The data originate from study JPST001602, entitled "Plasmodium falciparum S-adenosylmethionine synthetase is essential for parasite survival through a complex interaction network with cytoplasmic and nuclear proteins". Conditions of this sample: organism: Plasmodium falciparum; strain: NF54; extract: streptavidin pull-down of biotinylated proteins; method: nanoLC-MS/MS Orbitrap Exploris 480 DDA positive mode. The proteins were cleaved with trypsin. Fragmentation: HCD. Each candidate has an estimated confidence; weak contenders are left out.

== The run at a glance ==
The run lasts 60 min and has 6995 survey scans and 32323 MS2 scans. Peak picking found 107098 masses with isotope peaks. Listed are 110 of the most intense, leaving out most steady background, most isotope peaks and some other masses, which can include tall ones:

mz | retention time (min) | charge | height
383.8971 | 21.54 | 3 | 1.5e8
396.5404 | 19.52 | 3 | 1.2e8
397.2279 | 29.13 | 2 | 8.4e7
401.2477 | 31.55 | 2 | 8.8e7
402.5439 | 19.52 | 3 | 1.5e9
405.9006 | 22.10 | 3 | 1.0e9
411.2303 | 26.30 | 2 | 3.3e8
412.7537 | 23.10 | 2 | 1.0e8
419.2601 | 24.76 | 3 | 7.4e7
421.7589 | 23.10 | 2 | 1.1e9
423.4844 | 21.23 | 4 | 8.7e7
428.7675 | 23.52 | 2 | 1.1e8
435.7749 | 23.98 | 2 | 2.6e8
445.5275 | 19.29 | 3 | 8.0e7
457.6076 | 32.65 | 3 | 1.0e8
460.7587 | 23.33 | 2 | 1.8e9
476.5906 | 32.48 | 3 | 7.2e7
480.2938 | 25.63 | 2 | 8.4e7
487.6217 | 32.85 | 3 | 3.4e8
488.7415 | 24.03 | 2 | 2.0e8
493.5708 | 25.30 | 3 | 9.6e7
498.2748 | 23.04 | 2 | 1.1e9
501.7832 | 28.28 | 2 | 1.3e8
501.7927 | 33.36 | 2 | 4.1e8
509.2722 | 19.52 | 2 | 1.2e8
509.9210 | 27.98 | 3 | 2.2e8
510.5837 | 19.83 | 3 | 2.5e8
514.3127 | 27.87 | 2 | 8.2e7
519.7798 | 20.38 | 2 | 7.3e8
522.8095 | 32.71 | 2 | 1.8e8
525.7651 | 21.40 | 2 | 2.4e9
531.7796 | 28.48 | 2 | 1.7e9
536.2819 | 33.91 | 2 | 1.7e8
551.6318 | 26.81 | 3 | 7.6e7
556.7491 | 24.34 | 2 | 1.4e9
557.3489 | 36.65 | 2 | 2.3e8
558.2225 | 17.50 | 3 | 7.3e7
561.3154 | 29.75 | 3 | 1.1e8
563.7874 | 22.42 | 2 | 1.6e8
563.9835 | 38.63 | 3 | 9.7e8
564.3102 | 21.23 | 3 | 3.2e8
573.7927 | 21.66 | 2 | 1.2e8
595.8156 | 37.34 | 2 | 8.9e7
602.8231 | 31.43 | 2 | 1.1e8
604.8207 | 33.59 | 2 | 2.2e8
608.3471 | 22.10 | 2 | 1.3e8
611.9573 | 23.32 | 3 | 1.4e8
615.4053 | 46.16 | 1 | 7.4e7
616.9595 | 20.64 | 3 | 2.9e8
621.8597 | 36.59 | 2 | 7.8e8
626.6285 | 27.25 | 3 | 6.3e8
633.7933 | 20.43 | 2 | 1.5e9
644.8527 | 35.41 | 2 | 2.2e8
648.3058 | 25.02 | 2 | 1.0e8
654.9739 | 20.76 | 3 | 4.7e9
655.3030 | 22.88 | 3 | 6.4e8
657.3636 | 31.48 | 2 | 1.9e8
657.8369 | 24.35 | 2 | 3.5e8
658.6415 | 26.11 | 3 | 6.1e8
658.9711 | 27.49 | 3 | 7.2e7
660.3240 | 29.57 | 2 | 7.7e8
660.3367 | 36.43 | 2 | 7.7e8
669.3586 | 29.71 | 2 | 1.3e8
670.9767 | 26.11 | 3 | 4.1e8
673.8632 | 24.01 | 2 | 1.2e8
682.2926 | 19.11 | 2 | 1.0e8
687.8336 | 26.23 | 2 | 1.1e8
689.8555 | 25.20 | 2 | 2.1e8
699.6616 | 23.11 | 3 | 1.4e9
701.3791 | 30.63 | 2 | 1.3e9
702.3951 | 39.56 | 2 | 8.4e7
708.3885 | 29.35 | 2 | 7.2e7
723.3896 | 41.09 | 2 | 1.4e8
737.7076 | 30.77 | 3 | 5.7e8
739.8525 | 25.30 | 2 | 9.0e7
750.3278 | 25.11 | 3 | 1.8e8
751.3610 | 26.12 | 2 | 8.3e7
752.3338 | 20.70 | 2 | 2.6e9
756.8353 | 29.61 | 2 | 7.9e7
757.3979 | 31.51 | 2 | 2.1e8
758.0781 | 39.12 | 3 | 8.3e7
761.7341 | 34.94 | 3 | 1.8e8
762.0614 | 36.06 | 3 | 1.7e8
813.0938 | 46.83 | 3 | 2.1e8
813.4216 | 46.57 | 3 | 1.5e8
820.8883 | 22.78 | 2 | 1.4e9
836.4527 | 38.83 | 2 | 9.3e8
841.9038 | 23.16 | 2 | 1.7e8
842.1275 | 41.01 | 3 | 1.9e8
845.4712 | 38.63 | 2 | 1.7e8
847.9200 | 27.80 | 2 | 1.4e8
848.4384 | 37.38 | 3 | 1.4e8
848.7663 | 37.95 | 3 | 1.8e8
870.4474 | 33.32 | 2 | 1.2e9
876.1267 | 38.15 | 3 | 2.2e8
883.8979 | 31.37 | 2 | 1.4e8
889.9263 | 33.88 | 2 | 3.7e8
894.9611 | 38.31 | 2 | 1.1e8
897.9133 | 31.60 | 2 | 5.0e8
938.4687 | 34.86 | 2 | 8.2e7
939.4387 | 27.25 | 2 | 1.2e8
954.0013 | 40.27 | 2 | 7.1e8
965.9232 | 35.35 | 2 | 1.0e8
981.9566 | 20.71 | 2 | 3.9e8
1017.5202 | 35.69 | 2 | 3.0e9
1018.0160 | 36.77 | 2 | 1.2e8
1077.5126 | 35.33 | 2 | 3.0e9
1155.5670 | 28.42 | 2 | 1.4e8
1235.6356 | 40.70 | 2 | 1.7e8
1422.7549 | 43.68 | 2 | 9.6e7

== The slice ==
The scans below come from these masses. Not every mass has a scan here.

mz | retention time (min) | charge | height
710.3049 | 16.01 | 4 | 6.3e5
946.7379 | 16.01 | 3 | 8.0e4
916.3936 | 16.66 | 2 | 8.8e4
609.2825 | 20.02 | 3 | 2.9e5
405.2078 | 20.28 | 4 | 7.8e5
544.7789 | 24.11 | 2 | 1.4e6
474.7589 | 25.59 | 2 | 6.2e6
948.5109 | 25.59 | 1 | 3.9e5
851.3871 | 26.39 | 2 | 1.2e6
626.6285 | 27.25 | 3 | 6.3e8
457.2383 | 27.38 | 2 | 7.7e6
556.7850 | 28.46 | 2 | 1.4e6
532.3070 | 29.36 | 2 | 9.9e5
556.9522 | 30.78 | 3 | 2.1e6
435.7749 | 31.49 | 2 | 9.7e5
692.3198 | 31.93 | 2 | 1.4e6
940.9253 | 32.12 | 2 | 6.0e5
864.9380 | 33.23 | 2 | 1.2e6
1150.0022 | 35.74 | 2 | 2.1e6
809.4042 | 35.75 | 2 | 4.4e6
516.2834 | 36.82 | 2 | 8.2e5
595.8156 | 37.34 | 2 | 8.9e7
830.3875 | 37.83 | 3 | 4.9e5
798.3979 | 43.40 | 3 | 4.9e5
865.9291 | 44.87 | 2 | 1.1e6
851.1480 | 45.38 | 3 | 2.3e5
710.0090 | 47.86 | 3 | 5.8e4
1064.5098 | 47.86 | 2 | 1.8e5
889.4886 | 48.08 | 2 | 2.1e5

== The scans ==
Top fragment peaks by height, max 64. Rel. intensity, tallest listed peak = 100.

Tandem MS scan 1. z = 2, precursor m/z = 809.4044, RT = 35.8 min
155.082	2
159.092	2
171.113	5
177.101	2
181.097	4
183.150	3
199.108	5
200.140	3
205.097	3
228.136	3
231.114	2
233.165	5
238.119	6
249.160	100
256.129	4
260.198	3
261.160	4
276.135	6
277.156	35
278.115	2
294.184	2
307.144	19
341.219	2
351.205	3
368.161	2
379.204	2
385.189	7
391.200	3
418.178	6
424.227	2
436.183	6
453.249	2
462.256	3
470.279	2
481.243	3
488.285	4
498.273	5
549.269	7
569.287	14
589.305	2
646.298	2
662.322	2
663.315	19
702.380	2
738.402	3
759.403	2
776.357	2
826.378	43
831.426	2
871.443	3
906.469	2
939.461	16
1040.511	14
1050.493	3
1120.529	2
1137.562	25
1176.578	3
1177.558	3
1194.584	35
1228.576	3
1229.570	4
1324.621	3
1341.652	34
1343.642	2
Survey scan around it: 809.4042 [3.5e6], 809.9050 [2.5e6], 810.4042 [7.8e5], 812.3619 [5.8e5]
Explained peaks: y2 +C[+57.0215]K = 307.14 | y3 +E = 436.18 | y4 +L = 549.27 | y5 +N = 663.32 | y6 +Y = 826.38 | y7 +I = 939.46 | y8 +T = 1040.51 | y9 +P = 1137.56 | y9++ = 569.29 | y10 +G = 1194.58 | y11 +F = 1341.65 | b2 +YI = 277.16 | b3 +F = 424.23 | b4 +G = 481.24 | y3-H2O = 418.18 | y9-NH3 = 1120.53 | y10-H2O = 1176.58 | y10-NH3 = 1177.56 | y11-NH3 = 1324.62 | y11-H2O++ = 662.32 | a2 = 249.16 | a4 = 453.25 | int(GP) = 155.08 | int(PT-CO) = 171.11 | int(FG-CO) = 177.10 | int(PT-H2O) = 181.10 | int(PT) = 199.11 | int(NL-CO) = 200.14 | int(FG) = 205.10 | int(NL) = 228.14 | int(IF-CO) = 233.17 | int(GPT-H2O) = 238.12 | int(GPT) = 256.13 | int(IF) = 261.16 | int(YN) = 278.12 | int(IYN) = 391.20 | int(PTIYNL) = 702.38
Sequence: YIFGPTIYNLEC[+57.0215]K, probability 0.99

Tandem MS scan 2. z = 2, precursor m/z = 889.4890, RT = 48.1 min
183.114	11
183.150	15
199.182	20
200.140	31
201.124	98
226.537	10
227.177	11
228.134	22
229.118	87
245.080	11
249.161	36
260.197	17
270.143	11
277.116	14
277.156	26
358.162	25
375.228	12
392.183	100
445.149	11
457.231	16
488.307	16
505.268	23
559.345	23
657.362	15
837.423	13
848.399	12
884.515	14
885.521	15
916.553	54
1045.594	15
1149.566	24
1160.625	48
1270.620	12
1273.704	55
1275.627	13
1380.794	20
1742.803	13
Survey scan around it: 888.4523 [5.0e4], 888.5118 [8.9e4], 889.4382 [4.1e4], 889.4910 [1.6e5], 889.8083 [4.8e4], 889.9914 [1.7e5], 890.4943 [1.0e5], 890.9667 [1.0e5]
Explained peaks: y2 +IK = 260.20 | y3 +D = 375.23 | y4 +L = 488.31 | y5 +A = 559.35 | y8 +PFI = 916.55 | y9 +E = 1045.59 | y10 +D = 1160.63 | y11 +L = 1273.70 | b2 +DI = 229.12 | b3 +Y = 392.18 | b4 +I = 505.27 | a2 = 201.12 | int(IL-CO) = 199.18 | int(IL) = 227.18 | int(IY-CO) = 249.16 | int(IY) = 277.16 | int(LDE) = 358.16 | int(PFIALD) = 657.36
Sequence: DIYILDEPFIALDIK, probability 0.99

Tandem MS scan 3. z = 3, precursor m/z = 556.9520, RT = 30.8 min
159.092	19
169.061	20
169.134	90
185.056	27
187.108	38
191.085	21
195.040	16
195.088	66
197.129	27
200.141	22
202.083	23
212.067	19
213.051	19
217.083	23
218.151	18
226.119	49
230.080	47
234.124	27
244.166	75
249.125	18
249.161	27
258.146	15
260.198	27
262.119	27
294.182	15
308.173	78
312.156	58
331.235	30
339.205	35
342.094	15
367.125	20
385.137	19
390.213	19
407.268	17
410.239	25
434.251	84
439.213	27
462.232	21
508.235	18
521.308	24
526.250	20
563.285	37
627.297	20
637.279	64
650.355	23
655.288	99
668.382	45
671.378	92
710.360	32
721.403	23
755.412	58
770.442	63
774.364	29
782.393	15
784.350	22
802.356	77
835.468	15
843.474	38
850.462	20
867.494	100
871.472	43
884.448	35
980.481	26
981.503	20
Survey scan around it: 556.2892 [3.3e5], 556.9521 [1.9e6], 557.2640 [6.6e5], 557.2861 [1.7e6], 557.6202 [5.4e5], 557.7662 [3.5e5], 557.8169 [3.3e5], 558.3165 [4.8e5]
Explained peaks: y2 +AK = 218.15 | y3 +L = 331.24 | y6 +DPQ = 671.38 | y7 +V = 770.44 | y8 +P = 867.49 | y8++ = 434.25 | b2 +GH = 195.09 | b3 +L = 308.17 | b4 +M = 439.21 | b5 +S = 526.25 | b6 +E = 655.29 | b7 +F = 802.36 | y2-H2O = 200.14 | y8-NH3 = 850.46 | b5-H2O = 508.24 | b6-H2O = 637.28 | b7-H2O = 784.35 | a6 = 627.30 | a7 = 774.36 | int(PVD) = 312.16 | int(PQL) = 339.21 | int(PQLA) = 410.24 | int(PVDPQL) = 650.36
Sequence: GHLMSEFPVDPQLAK, probability 0.99

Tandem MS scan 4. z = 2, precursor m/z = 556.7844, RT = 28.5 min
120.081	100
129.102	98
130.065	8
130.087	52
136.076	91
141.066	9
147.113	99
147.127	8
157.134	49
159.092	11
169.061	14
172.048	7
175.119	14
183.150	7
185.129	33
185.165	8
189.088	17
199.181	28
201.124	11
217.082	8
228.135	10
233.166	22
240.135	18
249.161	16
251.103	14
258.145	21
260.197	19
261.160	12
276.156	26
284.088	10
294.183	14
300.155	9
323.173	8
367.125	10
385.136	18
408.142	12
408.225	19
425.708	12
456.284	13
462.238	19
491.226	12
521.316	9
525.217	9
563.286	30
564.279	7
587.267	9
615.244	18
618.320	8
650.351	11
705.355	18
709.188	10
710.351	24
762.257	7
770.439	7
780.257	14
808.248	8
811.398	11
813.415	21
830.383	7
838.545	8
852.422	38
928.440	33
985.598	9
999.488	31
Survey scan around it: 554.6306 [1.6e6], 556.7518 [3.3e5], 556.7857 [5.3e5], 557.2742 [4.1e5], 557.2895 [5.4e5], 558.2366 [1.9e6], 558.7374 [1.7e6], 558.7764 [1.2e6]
Explained peaks: y1 +K = 147.11 | y2 +F = 294.18 | y3 +N = 408.23 | y4 +L = 521.32 | y4++ = 261.16 | y5 +E = 650.35 | y6 +Y = 813.42 | y7 +D = 928.44 | y8 +A = 999.49 | b2 +LA = 185.13 | b3 +D = 300.16 | b6 +YEL = 705.36 | y1-H2O = 129.10 | y1-NH3 = 130.09 | a2 = 157.13 | int(LN) = 228.14 | int(DYE) = 408.14 | F immonium = 120.08 | Y immonium = 136.08
Sequence: LADYELNFK, probability 0.99

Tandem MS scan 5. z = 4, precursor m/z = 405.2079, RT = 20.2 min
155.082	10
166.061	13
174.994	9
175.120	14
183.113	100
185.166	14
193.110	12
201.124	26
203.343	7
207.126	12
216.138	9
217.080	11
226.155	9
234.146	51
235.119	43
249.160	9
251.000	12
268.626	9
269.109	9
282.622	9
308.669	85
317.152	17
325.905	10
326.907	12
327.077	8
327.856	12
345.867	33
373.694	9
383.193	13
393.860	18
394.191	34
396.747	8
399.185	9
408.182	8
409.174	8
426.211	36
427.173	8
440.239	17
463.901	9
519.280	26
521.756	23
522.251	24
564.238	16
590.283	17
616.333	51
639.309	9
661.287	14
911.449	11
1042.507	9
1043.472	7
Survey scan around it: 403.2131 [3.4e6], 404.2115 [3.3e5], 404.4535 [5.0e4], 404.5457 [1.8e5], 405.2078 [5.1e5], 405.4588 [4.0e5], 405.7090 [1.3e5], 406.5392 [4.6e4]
Explained peaks: y2 +SK = 234.15 | y5 +GVE = 519.28 | y6 +P = 616.33 | y6++ = 308.67 | y9 +GTH = 911.45 | y10 +M = 1042.51 | y10++ = 521.76 | y11++ +H = 590.28 | y11+++ = 393.86 | y12+++ +P = 426.21 | y13+++ +L = 463.90 | y2-H2O = 216.14 | a2 = 201.12 | int(PGVE) = 383.19 | int(PHMGTH) = 661.29
Sequence: EVLPHMGTHPGVESK, probability 0.99

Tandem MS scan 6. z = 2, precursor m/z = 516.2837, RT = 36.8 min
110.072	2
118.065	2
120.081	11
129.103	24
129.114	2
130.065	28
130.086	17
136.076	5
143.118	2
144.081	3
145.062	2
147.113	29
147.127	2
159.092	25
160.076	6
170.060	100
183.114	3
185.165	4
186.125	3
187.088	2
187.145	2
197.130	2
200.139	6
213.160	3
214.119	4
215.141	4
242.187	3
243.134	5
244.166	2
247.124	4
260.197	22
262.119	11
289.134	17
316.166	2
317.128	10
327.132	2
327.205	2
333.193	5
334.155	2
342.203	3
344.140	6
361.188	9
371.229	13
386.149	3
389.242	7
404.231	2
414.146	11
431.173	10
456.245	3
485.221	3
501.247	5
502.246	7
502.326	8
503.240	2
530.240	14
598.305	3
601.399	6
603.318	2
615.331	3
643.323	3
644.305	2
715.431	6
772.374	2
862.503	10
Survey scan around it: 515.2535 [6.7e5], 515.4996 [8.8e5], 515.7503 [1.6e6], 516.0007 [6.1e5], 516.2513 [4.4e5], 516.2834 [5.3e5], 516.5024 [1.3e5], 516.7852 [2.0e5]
Explained peaks: none made
Sequence: unknown

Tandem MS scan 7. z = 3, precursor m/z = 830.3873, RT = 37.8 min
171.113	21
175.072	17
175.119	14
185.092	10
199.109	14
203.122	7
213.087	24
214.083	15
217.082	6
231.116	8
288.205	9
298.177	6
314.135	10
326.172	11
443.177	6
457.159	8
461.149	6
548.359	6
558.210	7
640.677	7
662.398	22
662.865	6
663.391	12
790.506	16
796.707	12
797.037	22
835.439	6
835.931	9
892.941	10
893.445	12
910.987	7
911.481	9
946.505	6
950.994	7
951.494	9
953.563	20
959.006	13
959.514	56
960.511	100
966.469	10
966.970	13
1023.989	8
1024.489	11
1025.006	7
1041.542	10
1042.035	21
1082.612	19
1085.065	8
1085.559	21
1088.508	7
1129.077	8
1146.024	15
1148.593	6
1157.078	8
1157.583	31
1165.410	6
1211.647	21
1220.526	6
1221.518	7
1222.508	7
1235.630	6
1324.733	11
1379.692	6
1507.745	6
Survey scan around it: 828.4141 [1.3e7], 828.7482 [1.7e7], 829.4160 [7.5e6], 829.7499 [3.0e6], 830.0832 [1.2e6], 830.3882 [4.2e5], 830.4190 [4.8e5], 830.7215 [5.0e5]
Explained peaks: y1 +R = 175.12 | y2 +L = 288.21 | y4 +FL = 548.36 | y5 +N = 662.40 | y6 +K = 790.51 | y7 +Y = 953.56 | y8 +E = 1082.61 | y9 +E = 1211.65 | y10 +L = 1324.73 | y10++ = 662.87 | y13++ +SEE = 835.44 | y14++ +D = 892.94 | y15++ +F = 966.47 | y16++ +D = 1023.99 | y17++ +E = 1088.51 | y18++ +D = 1146.02 | y19+++ +P = 796.71 | b2 +TP = 199.11 | b3 +D = 314.14 | b4 +E = 443.18 | b5 +D = 558.21 | b10 = 1165.41 | a2 = 171.11 | int(PDED) = 457.16 | y19+++ isotope = 797.04 | y14++ isotope = 893.45 | y15++ isotope = 966.97 | y16++ isotope = 1024.49
Sequence: TPDEDFDSEELEEYKNFLLR, probability 0.99

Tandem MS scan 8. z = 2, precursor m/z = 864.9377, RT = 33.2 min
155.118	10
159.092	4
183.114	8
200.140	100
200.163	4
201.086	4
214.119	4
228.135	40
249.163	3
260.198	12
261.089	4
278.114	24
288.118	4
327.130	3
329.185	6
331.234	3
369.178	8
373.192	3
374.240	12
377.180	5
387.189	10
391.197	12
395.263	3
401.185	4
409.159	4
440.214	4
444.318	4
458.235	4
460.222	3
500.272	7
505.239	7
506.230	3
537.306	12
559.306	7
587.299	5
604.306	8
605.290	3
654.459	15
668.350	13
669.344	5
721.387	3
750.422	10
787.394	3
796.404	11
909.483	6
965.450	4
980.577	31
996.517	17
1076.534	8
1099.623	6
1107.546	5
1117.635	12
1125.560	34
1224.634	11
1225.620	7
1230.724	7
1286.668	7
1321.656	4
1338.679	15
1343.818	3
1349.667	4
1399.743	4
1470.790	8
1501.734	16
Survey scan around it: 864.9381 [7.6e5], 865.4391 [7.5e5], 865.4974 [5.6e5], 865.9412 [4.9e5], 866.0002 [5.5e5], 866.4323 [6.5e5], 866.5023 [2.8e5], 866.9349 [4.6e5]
Explained peaks: y2 +IK = 260.20 | y3 +N = 374.24 | y4 +Y = 537.31 | y5 +M = 668.35 | y6 +Q = 796.40 | y7 +L = 909.48 | y8 +S = 996.52 | y9 +E = 1125.56 | y10 +V = 1224.63 | y11 +N = 1338.68 | y12 +Y = 1501.73 | b2 +NI = 228.14 | b3 +Y = 391.20 | b4 +N = 505.24 | b5 +V = 604.31 | y9-H2O = 1107.55 | y11-NH3 = 1321.66 | b3-H2O = 373.19 | a2 = 200.14 | int(NV) = 214.12 | int(YN) = 278.11 | int(SLQ) = 329.19 | int(YNV) = 377.18 | int(SLQM) = 460.22
Sequence: NIYNVESLQMYNIK, probability 0.99

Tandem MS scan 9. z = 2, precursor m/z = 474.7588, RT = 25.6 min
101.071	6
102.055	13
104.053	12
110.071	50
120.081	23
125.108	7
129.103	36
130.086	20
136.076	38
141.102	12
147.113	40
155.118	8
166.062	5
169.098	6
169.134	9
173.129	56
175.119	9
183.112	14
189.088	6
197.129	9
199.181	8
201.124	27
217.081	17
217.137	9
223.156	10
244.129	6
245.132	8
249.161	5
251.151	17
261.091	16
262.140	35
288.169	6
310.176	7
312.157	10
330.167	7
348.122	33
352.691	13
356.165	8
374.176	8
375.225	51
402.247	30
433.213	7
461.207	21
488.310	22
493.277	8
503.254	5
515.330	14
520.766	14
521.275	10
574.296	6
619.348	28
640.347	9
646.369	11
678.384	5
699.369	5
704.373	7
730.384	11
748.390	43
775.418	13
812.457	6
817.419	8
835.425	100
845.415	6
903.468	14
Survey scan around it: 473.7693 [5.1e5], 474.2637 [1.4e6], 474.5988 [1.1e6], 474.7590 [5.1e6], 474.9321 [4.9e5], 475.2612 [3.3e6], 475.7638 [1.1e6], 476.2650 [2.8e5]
Explained peaks: y1 +K = 147.11 | y2 +D = 262.14 | y3 +L = 375.23 | y4 +I = 488.31 | y5 +M = 619.35 | y5++ = 310.18 | y6 +E = 748.39 | y7 +S = 835.43 | b2 +LS = 201.12 | b3 +E = 330.17 | b4 +M = 461.21 | b5 +I = 574.30 | y1-H2O = 129.10 | y1-NH3 = 130.09 | y2-H2O = 244.13 | y6-H2O = 730.38 | y7-H2O = 817.42 | b2-H2O = 183.11 | b3-H2O = 312.16 | a2 = 173.13 | a4 = 433.21 | int(SE-CO) = 189.09 | int(SE) = 217.08 | int(MI-CO) = 217.14 | int(MI) = 245.13 | int(EM) = 261.09 | int(SEM) = 348.12 | int(EMI-H2O) = 356.17 | int(EMI) = 374.18 | E immonium = 102.06 | M immonium = 104.05
Sequence: LSEMILDK, probability 0.99

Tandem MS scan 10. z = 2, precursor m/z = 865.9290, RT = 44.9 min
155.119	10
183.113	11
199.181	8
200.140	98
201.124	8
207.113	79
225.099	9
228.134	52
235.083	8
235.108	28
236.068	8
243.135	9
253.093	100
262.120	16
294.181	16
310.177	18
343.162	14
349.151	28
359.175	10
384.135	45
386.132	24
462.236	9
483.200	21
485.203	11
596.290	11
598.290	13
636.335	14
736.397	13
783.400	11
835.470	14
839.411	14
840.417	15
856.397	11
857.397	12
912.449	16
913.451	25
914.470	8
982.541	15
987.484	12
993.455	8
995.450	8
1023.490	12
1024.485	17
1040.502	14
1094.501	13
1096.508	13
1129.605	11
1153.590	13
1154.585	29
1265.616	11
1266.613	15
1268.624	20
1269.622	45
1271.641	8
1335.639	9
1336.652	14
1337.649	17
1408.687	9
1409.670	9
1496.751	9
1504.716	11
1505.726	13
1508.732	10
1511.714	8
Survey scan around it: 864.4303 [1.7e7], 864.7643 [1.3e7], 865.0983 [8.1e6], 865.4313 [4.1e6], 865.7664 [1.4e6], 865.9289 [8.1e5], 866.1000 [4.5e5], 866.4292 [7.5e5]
Explained peaks: none made
Sequence: unassigned

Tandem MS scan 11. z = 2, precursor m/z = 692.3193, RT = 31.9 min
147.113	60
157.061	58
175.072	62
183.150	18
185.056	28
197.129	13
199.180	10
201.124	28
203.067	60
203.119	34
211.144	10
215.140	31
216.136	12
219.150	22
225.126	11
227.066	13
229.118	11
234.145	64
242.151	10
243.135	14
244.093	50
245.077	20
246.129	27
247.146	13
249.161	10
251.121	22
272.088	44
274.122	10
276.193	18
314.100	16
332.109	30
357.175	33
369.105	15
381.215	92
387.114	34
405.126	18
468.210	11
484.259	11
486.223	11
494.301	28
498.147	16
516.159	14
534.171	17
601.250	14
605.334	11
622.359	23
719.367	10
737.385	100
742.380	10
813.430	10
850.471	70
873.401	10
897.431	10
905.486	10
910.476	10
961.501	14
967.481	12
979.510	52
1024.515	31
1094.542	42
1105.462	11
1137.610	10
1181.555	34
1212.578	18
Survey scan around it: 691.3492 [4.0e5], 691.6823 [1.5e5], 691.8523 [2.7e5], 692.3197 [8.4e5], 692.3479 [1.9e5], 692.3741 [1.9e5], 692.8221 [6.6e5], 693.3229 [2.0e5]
Explained peaks: y1 +K = 147.11 | y2 +S = 234.15 | y3 +F = 381.22 | y4 +I = 494.30 | y5 +Q = 622.36 | y6 +D = 737.39 | y7 +I = 850.47 | y8 +E = 979.51 | y9 +D = 1094.54 | b2 +N[+0.9840]S = 203.07 | b4 +SD = 405.13 | b5 +E = 534.17 | y2-H2O = 216.14 | y5-NH3 = 605.33 | y6-H2O = 719.37 | y8-H2O = 961.50 | b2-H2O = 185.06 | b3-H2O = 272.09 | b4-H2O = 387.11 | b5-H2O = 516.16 | a2 = 175.07 | int(ID-CO) = 201.12 | int(EI-CO) = 215.14 | int(EI-H2O) = 225.13 | int(DE-H2O) = 227.07 | int(ID) = 229.12 | int(QI) = 242.15 | int(EI) = 243.14 | int(DQ) = 244.09 | int(DE) = 245.08 | int(SDE-H2O) = 314.10 | int(SDE) = 332.11 | int(IDQ) = 357.18 | int(EIDQ) = 486.22
Sequence: N[+0.9840]SSDEIDQIFSK, probability 0.99

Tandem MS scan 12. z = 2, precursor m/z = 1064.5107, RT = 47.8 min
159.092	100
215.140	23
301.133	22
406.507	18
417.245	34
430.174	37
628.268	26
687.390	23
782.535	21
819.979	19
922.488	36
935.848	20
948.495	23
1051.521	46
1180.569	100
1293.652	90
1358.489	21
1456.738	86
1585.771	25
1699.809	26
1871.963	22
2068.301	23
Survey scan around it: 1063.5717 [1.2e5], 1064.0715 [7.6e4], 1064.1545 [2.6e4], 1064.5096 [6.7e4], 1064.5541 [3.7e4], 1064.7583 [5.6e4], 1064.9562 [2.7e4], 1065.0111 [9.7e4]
Explained peaks: y3 +EIR = 417.25 | y7 = 922.49 | y8 +E = 1051.52 | y9 +E = 1180.57 | y10 +L = 1293.65 | y11 +Y = 1456.74 | y12 +E = 1585.77 | y13 +N = 1699.81 | a2 = 215.14 | int(WN) = 301.13 | int(EWN) = 430.17 | W immonium = 159.09
Sequence: LEWNEYLEEFMNIEIR, probability 0.99

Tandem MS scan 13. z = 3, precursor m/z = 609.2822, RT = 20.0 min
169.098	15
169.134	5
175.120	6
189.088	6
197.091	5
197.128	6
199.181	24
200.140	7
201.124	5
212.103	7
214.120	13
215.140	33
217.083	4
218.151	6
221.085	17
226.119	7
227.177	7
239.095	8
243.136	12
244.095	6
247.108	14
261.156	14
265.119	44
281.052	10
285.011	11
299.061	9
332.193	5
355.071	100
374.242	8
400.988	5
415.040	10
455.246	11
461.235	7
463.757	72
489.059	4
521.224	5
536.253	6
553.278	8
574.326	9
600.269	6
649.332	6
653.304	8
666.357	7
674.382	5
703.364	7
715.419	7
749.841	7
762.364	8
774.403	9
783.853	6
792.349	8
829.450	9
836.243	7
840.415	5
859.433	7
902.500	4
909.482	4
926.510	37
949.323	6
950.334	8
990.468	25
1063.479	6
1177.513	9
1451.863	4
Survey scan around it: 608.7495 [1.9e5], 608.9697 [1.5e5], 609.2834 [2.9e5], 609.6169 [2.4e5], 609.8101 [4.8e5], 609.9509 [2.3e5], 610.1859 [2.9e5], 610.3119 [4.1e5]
Explained peaks: y2 +AK = 218.15 | y3 +N = 332.19 | y4 +E = 461.24 | y5 +I = 574.33 | y6 +E = 703.36 | y7 +A = 774.40 | y9 +C[+57.0215]E = 1063.48 | y10 +N = 1177.51 | y11++ +K = 653.30 | y13++ +DY = 792.35 | b2 +LE = 243.14 | b4 +DY = 521.22 | y2-H2O = 200.14 | y2-NH3 = 201.12 | y13-NH3++ = 783.85 | a2 = 215.14
Sequence: LEDYKNC[+57.0215]EAEIENAK, probability 0.99

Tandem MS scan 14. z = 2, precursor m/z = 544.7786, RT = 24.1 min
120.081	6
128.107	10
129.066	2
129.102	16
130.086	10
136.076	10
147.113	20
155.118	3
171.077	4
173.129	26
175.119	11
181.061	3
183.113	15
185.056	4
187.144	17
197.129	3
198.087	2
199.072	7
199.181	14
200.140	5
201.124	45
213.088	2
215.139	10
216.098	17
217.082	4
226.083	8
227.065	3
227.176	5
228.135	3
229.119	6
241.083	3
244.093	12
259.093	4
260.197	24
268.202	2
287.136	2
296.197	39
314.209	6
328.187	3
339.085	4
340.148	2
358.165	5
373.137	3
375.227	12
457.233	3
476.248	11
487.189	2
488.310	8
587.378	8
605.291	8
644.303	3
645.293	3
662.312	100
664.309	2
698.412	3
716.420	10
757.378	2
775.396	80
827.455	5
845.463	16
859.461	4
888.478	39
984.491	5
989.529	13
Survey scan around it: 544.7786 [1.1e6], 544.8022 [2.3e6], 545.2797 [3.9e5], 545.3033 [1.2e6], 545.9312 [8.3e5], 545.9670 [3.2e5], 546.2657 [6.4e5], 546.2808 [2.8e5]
Explained peaks: y1 +K = 147.11 | y2 +I = 260.20 | y3 +D = 375.23 | y4 +I = 488.31 | y5 +V = 587.38 | y6 +E = 716.42 | y7 +E = 845.46 | b2 +NE = 244.09 | b3 +E = 373.14 | y1-H2O = 129.10 | y1-NH3 = 130.09 | y6-H2O = 698.41 | y7-H2O = 827.46 | b2-H2O = 226.08 | b2-NH3 = 227.07 | a2 = 216.10 | int(VID) = 328.19 | int(EEV-H2O) = 340.15 | int(EEV) = 358.17 | int(EVID) = 457.23
Sequence: NEEEVIDIK, probability 0.99
Probable co-eluting peptide: VTILGETAER (2+, m/z 544.80): y1 = 175.12 | b2 = 201.12 | b3 = 314.21 | y4 = 476.25 | y5 = 605.29 | y6 = 662.31 | y7 = 775.40 | y8 = 888.48 | y9 = 989.53

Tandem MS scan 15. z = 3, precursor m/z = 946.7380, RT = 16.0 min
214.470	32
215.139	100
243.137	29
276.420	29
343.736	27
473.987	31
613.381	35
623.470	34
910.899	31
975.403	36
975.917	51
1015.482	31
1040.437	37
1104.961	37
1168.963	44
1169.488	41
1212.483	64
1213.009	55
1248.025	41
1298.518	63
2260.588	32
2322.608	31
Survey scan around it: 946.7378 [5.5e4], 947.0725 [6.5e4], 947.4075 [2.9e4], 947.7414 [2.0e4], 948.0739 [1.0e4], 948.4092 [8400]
Explained peaks: y16++ = 910.90 | y17++ +E = 975.40 | y20++ +EEE = 1168.96 | y21++ +S = 1212.48 | y22++ +A = 1248.03 | y23++ +T = 1298.52 | b2 +EI = 243.14 | a2 = 215.14
Sequence: EITASEEEEGEGEGEREGEEEEEKK, probability 0.90

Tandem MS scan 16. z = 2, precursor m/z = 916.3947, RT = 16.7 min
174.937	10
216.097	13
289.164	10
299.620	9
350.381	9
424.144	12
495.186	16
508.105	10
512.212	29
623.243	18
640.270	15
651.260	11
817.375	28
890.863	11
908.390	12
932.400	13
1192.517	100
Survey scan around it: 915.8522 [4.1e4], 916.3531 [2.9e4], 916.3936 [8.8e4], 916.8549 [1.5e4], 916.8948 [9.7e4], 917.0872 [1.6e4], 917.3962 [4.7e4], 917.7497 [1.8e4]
Explained peaks: y2 +NR = 289.16 | y6 = 817.38 | y7 +D = 932.40 | y9 +PY = 1192.52 | b5 = 512.21 | b6 +Q = 640.27 | b5-NH3 = 495.19 | b6-NH3 = 623.24 | int(TN) = 216.10
Sequence: [-17.0265]-QATNNQPYDYNNHNR, probability 0.90

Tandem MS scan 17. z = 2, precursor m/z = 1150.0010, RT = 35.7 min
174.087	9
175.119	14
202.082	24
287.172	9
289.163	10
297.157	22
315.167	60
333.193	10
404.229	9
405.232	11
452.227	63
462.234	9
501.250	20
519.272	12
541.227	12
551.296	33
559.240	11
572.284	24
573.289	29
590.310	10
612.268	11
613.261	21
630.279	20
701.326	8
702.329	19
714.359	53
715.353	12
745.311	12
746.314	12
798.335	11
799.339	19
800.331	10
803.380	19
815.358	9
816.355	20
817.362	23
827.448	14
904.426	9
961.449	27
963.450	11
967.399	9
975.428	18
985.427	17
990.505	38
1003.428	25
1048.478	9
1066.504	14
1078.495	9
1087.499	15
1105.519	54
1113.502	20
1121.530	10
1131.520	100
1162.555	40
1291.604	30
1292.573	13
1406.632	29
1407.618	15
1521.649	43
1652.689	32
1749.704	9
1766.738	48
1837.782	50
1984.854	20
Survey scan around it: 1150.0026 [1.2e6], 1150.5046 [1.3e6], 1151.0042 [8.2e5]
Explained peaks: y1 +R = 175.12 | y2 +N = 289.16 | y3 +Y = 452.23 | y4 +V = 551.30 | y5 +Y = 714.36 | y6 +I = 827.45 | y7 +Y = 990.51 | y8 +D = 1105.52 | y9 +G = 1162.56 | y10 +E = 1291.60 | y11 +D = 1406.63 | y12 +D = 1521.65 | y13 +M = 1652.69 | y14 +N = 1766.74 | y15 +A = 1837.78 | y16 +F = 1984.85 | b2 +NS = 202.08 | b3 +L = 315.17 | b4 +F = 462.23 | y14-NH3 = 1749.70 | b3-H2O = 297.16 | b6-NH3 = 630.28 | a2 = 174.09 | a3 = 287.17
Sequence: NSLFANMDDEGDYIYVYNR, probability 0.99

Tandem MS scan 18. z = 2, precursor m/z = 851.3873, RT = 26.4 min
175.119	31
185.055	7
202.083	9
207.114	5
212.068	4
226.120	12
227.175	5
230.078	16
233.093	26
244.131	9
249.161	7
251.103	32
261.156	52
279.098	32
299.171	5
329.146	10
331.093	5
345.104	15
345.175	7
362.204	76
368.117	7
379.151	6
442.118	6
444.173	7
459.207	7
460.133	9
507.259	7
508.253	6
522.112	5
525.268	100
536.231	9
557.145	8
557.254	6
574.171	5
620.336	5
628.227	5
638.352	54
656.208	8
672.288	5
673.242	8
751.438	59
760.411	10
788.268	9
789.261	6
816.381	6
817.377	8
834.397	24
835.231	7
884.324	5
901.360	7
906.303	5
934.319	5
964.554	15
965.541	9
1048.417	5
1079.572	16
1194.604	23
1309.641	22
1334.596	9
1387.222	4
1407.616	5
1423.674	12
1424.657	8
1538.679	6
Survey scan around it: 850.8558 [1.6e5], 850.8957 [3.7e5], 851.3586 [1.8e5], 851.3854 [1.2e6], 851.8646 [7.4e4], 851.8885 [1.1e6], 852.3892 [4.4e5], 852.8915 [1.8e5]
Explained peaks: y2 +NK = 261.16 | y3 +T = 362.20 | y4 +Y = 525.27 | y5 +L = 638.35 | y6 +L = 751.44 | y8 +NV = 964.55 | y9 +D = 1079.57 | y10 +D = 1194.60 | y11 +N[+0.9840] = 1309.64 | y12 +N = 1423.67 | b2 +YD = 279.10 | y2-NH3 = 244.13 | y3-NH3 = 345.18 | y4-H2O = 507.26 | y5-H2O = 620.34 | a2 = 251.10 | int(DN-CO) = 202.08 | int(LL) = 227.18 | int(DN) = 230.08 | int(DNV) = 329.15 | int(DNN[+0.9840]) = 345.10 | int(DDNV) = 444.17 | int(DNN[+0.9840]D) = 460.13
Sequence: YDNN[+0.9840]DDNVLLYTNK, probability 0.90; alternatively YDN[+0.9840]NDDNVLLYTNK, probability 0.10

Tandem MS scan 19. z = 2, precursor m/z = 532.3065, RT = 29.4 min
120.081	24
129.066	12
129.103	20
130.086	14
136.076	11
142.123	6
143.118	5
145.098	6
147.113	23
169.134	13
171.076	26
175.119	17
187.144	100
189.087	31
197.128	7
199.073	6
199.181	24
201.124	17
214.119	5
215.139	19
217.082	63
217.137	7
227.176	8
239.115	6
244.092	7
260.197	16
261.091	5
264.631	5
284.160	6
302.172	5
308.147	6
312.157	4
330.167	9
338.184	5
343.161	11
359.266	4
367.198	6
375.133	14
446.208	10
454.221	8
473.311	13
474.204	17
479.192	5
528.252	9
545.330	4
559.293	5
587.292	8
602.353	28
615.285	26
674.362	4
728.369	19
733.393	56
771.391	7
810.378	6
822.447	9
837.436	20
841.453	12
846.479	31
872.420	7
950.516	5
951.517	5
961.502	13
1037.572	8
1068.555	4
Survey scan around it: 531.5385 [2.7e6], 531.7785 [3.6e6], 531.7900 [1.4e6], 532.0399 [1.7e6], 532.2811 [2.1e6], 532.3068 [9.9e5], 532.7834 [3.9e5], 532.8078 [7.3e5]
Explained peaks: y1 +K = 147.11 | y2 +L = 260.20 | y5 +GDL = 545.33 | y7 +YE = 837.44 | y8 +I = 950.52 | b2 +II = 227.18 | y1-H2O = 129.10 | y1-NH3 = 130.09 | a2 = 199.18 | Y immonium = 136.08 | y8 isotope = 951.52
Sequence: IIYEGDLLK, probability 0.90
Probable co-eluting peptide: TDLMENVIK (2+, m/z 531.78): b2 = 217.08 | b3 = 330.17 | y3 = 359.27 | y4 = 473.31 | y5 = 602.35 | y6 = 733.39 | y7 = 846.48 | y8 = 961.50

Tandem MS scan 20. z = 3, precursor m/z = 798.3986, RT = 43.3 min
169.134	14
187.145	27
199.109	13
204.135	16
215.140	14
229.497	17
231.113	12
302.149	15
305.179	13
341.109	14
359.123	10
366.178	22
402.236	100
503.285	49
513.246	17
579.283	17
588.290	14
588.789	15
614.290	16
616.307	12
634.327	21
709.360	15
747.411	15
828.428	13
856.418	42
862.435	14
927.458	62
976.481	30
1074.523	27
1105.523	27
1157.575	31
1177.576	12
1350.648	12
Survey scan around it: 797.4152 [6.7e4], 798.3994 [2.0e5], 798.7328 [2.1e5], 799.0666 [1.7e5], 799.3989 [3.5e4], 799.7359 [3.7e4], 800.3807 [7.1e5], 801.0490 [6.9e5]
Explained peaks: y2 +GK = 204.14 | y3 +T = 305.18 | y4 +P = 402.24 | y5 +T = 503.29 | y6 +M = 634.33 | y7 +L = 747.41 | y8 +D = 862.44 | y9 +N = 976.48 | y10 +E = 1105.52 | b3 +DIH = 366.18 | b4 +F = 513.25 | b5 +T = 614.29 | b7 +LE = 856.42 | b8 +A = 927.46 | b9 +F = 1074.52 | b10++ +T = 588.29 | b12++ +IE = 709.36 | y6-H2O = 616.31 | b10-H2O = 1157.58 | b10-H2O++ = 579.28 | a7 = 828.43 | int(TL-CO) = 187.15 | int(TP) = 199.11 | int(TL) = 215.14 | int(END-H2O) = 341.11 | int(END) = 359.12 | b10++ isotope = 588.79
Sequence: DIHFTLEAFTIENDLMTPTGK, probability 0.99

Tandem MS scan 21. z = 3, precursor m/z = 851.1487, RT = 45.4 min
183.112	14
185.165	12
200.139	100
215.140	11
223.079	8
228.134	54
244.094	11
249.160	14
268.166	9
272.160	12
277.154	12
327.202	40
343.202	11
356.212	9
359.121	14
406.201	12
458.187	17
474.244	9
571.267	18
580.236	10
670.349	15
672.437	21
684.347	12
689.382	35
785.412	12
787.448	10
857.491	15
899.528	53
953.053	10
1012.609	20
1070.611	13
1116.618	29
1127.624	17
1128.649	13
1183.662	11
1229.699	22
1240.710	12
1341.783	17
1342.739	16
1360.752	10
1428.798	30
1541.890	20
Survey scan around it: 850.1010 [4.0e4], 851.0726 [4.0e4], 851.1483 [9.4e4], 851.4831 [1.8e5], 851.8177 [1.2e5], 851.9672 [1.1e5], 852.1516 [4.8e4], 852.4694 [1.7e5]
Explained peaks: y6 = 689.38 | y8 +PL = 899.53 | y9 +I = 1012.61 | y10 +D = 1127.62 | y11 +L = 1240.71 | y12 +T = 1341.78 | y13 +S = 1428.80 | y14 +L = 1541.89 | b2 +NL = 228.13 | b3 +V = 327.20 | b6 +IDE = 684.35 | a2 = 200.14 | int(TL) = 215.14 | int(EN) = 244.09 | int(DEN) = 359.12 | int(DENV) = 458.19
Sequence: NLVIDENVILSTLDIPLPSETKK, probability 0.99

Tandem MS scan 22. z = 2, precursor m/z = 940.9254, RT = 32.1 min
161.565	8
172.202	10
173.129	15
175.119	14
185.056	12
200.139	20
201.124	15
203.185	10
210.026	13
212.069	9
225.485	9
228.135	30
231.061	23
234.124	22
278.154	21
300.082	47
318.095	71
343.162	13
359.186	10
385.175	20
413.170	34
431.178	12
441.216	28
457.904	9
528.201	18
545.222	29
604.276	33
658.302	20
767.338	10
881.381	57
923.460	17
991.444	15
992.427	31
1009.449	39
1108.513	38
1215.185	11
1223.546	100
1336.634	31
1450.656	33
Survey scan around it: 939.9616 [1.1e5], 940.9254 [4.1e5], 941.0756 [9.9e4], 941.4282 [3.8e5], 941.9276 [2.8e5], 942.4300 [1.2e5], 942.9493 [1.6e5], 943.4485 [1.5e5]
Explained peaks: y2 +MK = 278.15 | y3 +Y = 441.22 | y4 +Y = 604.28 | y5 +Y = 767.34 | y7 +GG = 881.38 | y8 +Q = 1009.45 | y9 +V = 1108.51 | y10 +D = 1223.55 | y11 +I = 1336.63 | y12 +N = 1450.66 | b2 +DD = 231.06 | b3 +S = 318.10 | b4 +L = 431.18 | b5 +N = 545.22 | b6 +I = 658.30 | y8-NH3 = 992.43 | b3-H2O = 300.08 | b4-H2O = 413.17 | b5-NH3 = 528.20 | int(SL-CO) = 173.13 | int(LN-CO) = 200.14 | int(SL) = 201.12 | int(LN) = 228.14 | int(NID) = 343.16
Sequence: DDSLNIDVQGGYYYMK, probability 0.99

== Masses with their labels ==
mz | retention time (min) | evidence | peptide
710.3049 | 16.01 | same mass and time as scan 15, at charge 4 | EITASEEEEGEGEGEREGEEEEEKK
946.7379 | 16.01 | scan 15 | EITASEEEEGEGEGEREGEEEEEKK
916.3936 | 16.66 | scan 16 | [-17.0265]-QATNNQPYDYNNHNR
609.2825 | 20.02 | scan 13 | LEDYKNC[+57.0215]EAEIENAK
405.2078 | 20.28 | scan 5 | EVLPHMGTHPGVESK
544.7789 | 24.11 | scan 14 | NEEEVIDIK
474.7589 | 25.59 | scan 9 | LSEMILDK
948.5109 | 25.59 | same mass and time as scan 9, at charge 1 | LSEMILDK
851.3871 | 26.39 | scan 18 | YDNN[+0.9840]DDNVLLYTNK (site uncertain)
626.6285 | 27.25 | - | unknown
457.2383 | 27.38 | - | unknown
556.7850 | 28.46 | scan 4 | LADYELNFK
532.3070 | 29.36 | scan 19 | IIYEGDLLK
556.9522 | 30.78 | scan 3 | GHLMSEFPVDPQLAK
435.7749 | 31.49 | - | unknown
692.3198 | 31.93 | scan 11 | N[+0.9840]SSDEIDQIFSK
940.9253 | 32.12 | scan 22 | DDSLNIDVQGGYYYMK
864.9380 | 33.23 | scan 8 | NIYNVESLQMYNIK
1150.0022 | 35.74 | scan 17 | NSLFANMDDEGDYIYVYNR
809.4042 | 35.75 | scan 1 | YIFGPTIYNLEC[+57.0215]K
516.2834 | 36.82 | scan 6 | unknown
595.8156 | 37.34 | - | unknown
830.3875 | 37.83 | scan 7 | TPDEDFDSEELEEYKNFLLR
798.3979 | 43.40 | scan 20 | DIHFTLEAFTIENDLMTPTGK
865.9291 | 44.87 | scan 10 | unknown
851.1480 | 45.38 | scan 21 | NLVIDENVILSTLDIPLPSETKK
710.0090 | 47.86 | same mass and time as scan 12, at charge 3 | LEWNEYLEEFMNIEIR
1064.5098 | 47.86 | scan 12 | LEWNEYLEEFMNIEIR
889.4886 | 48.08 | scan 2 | DIYILDEPFIALDIK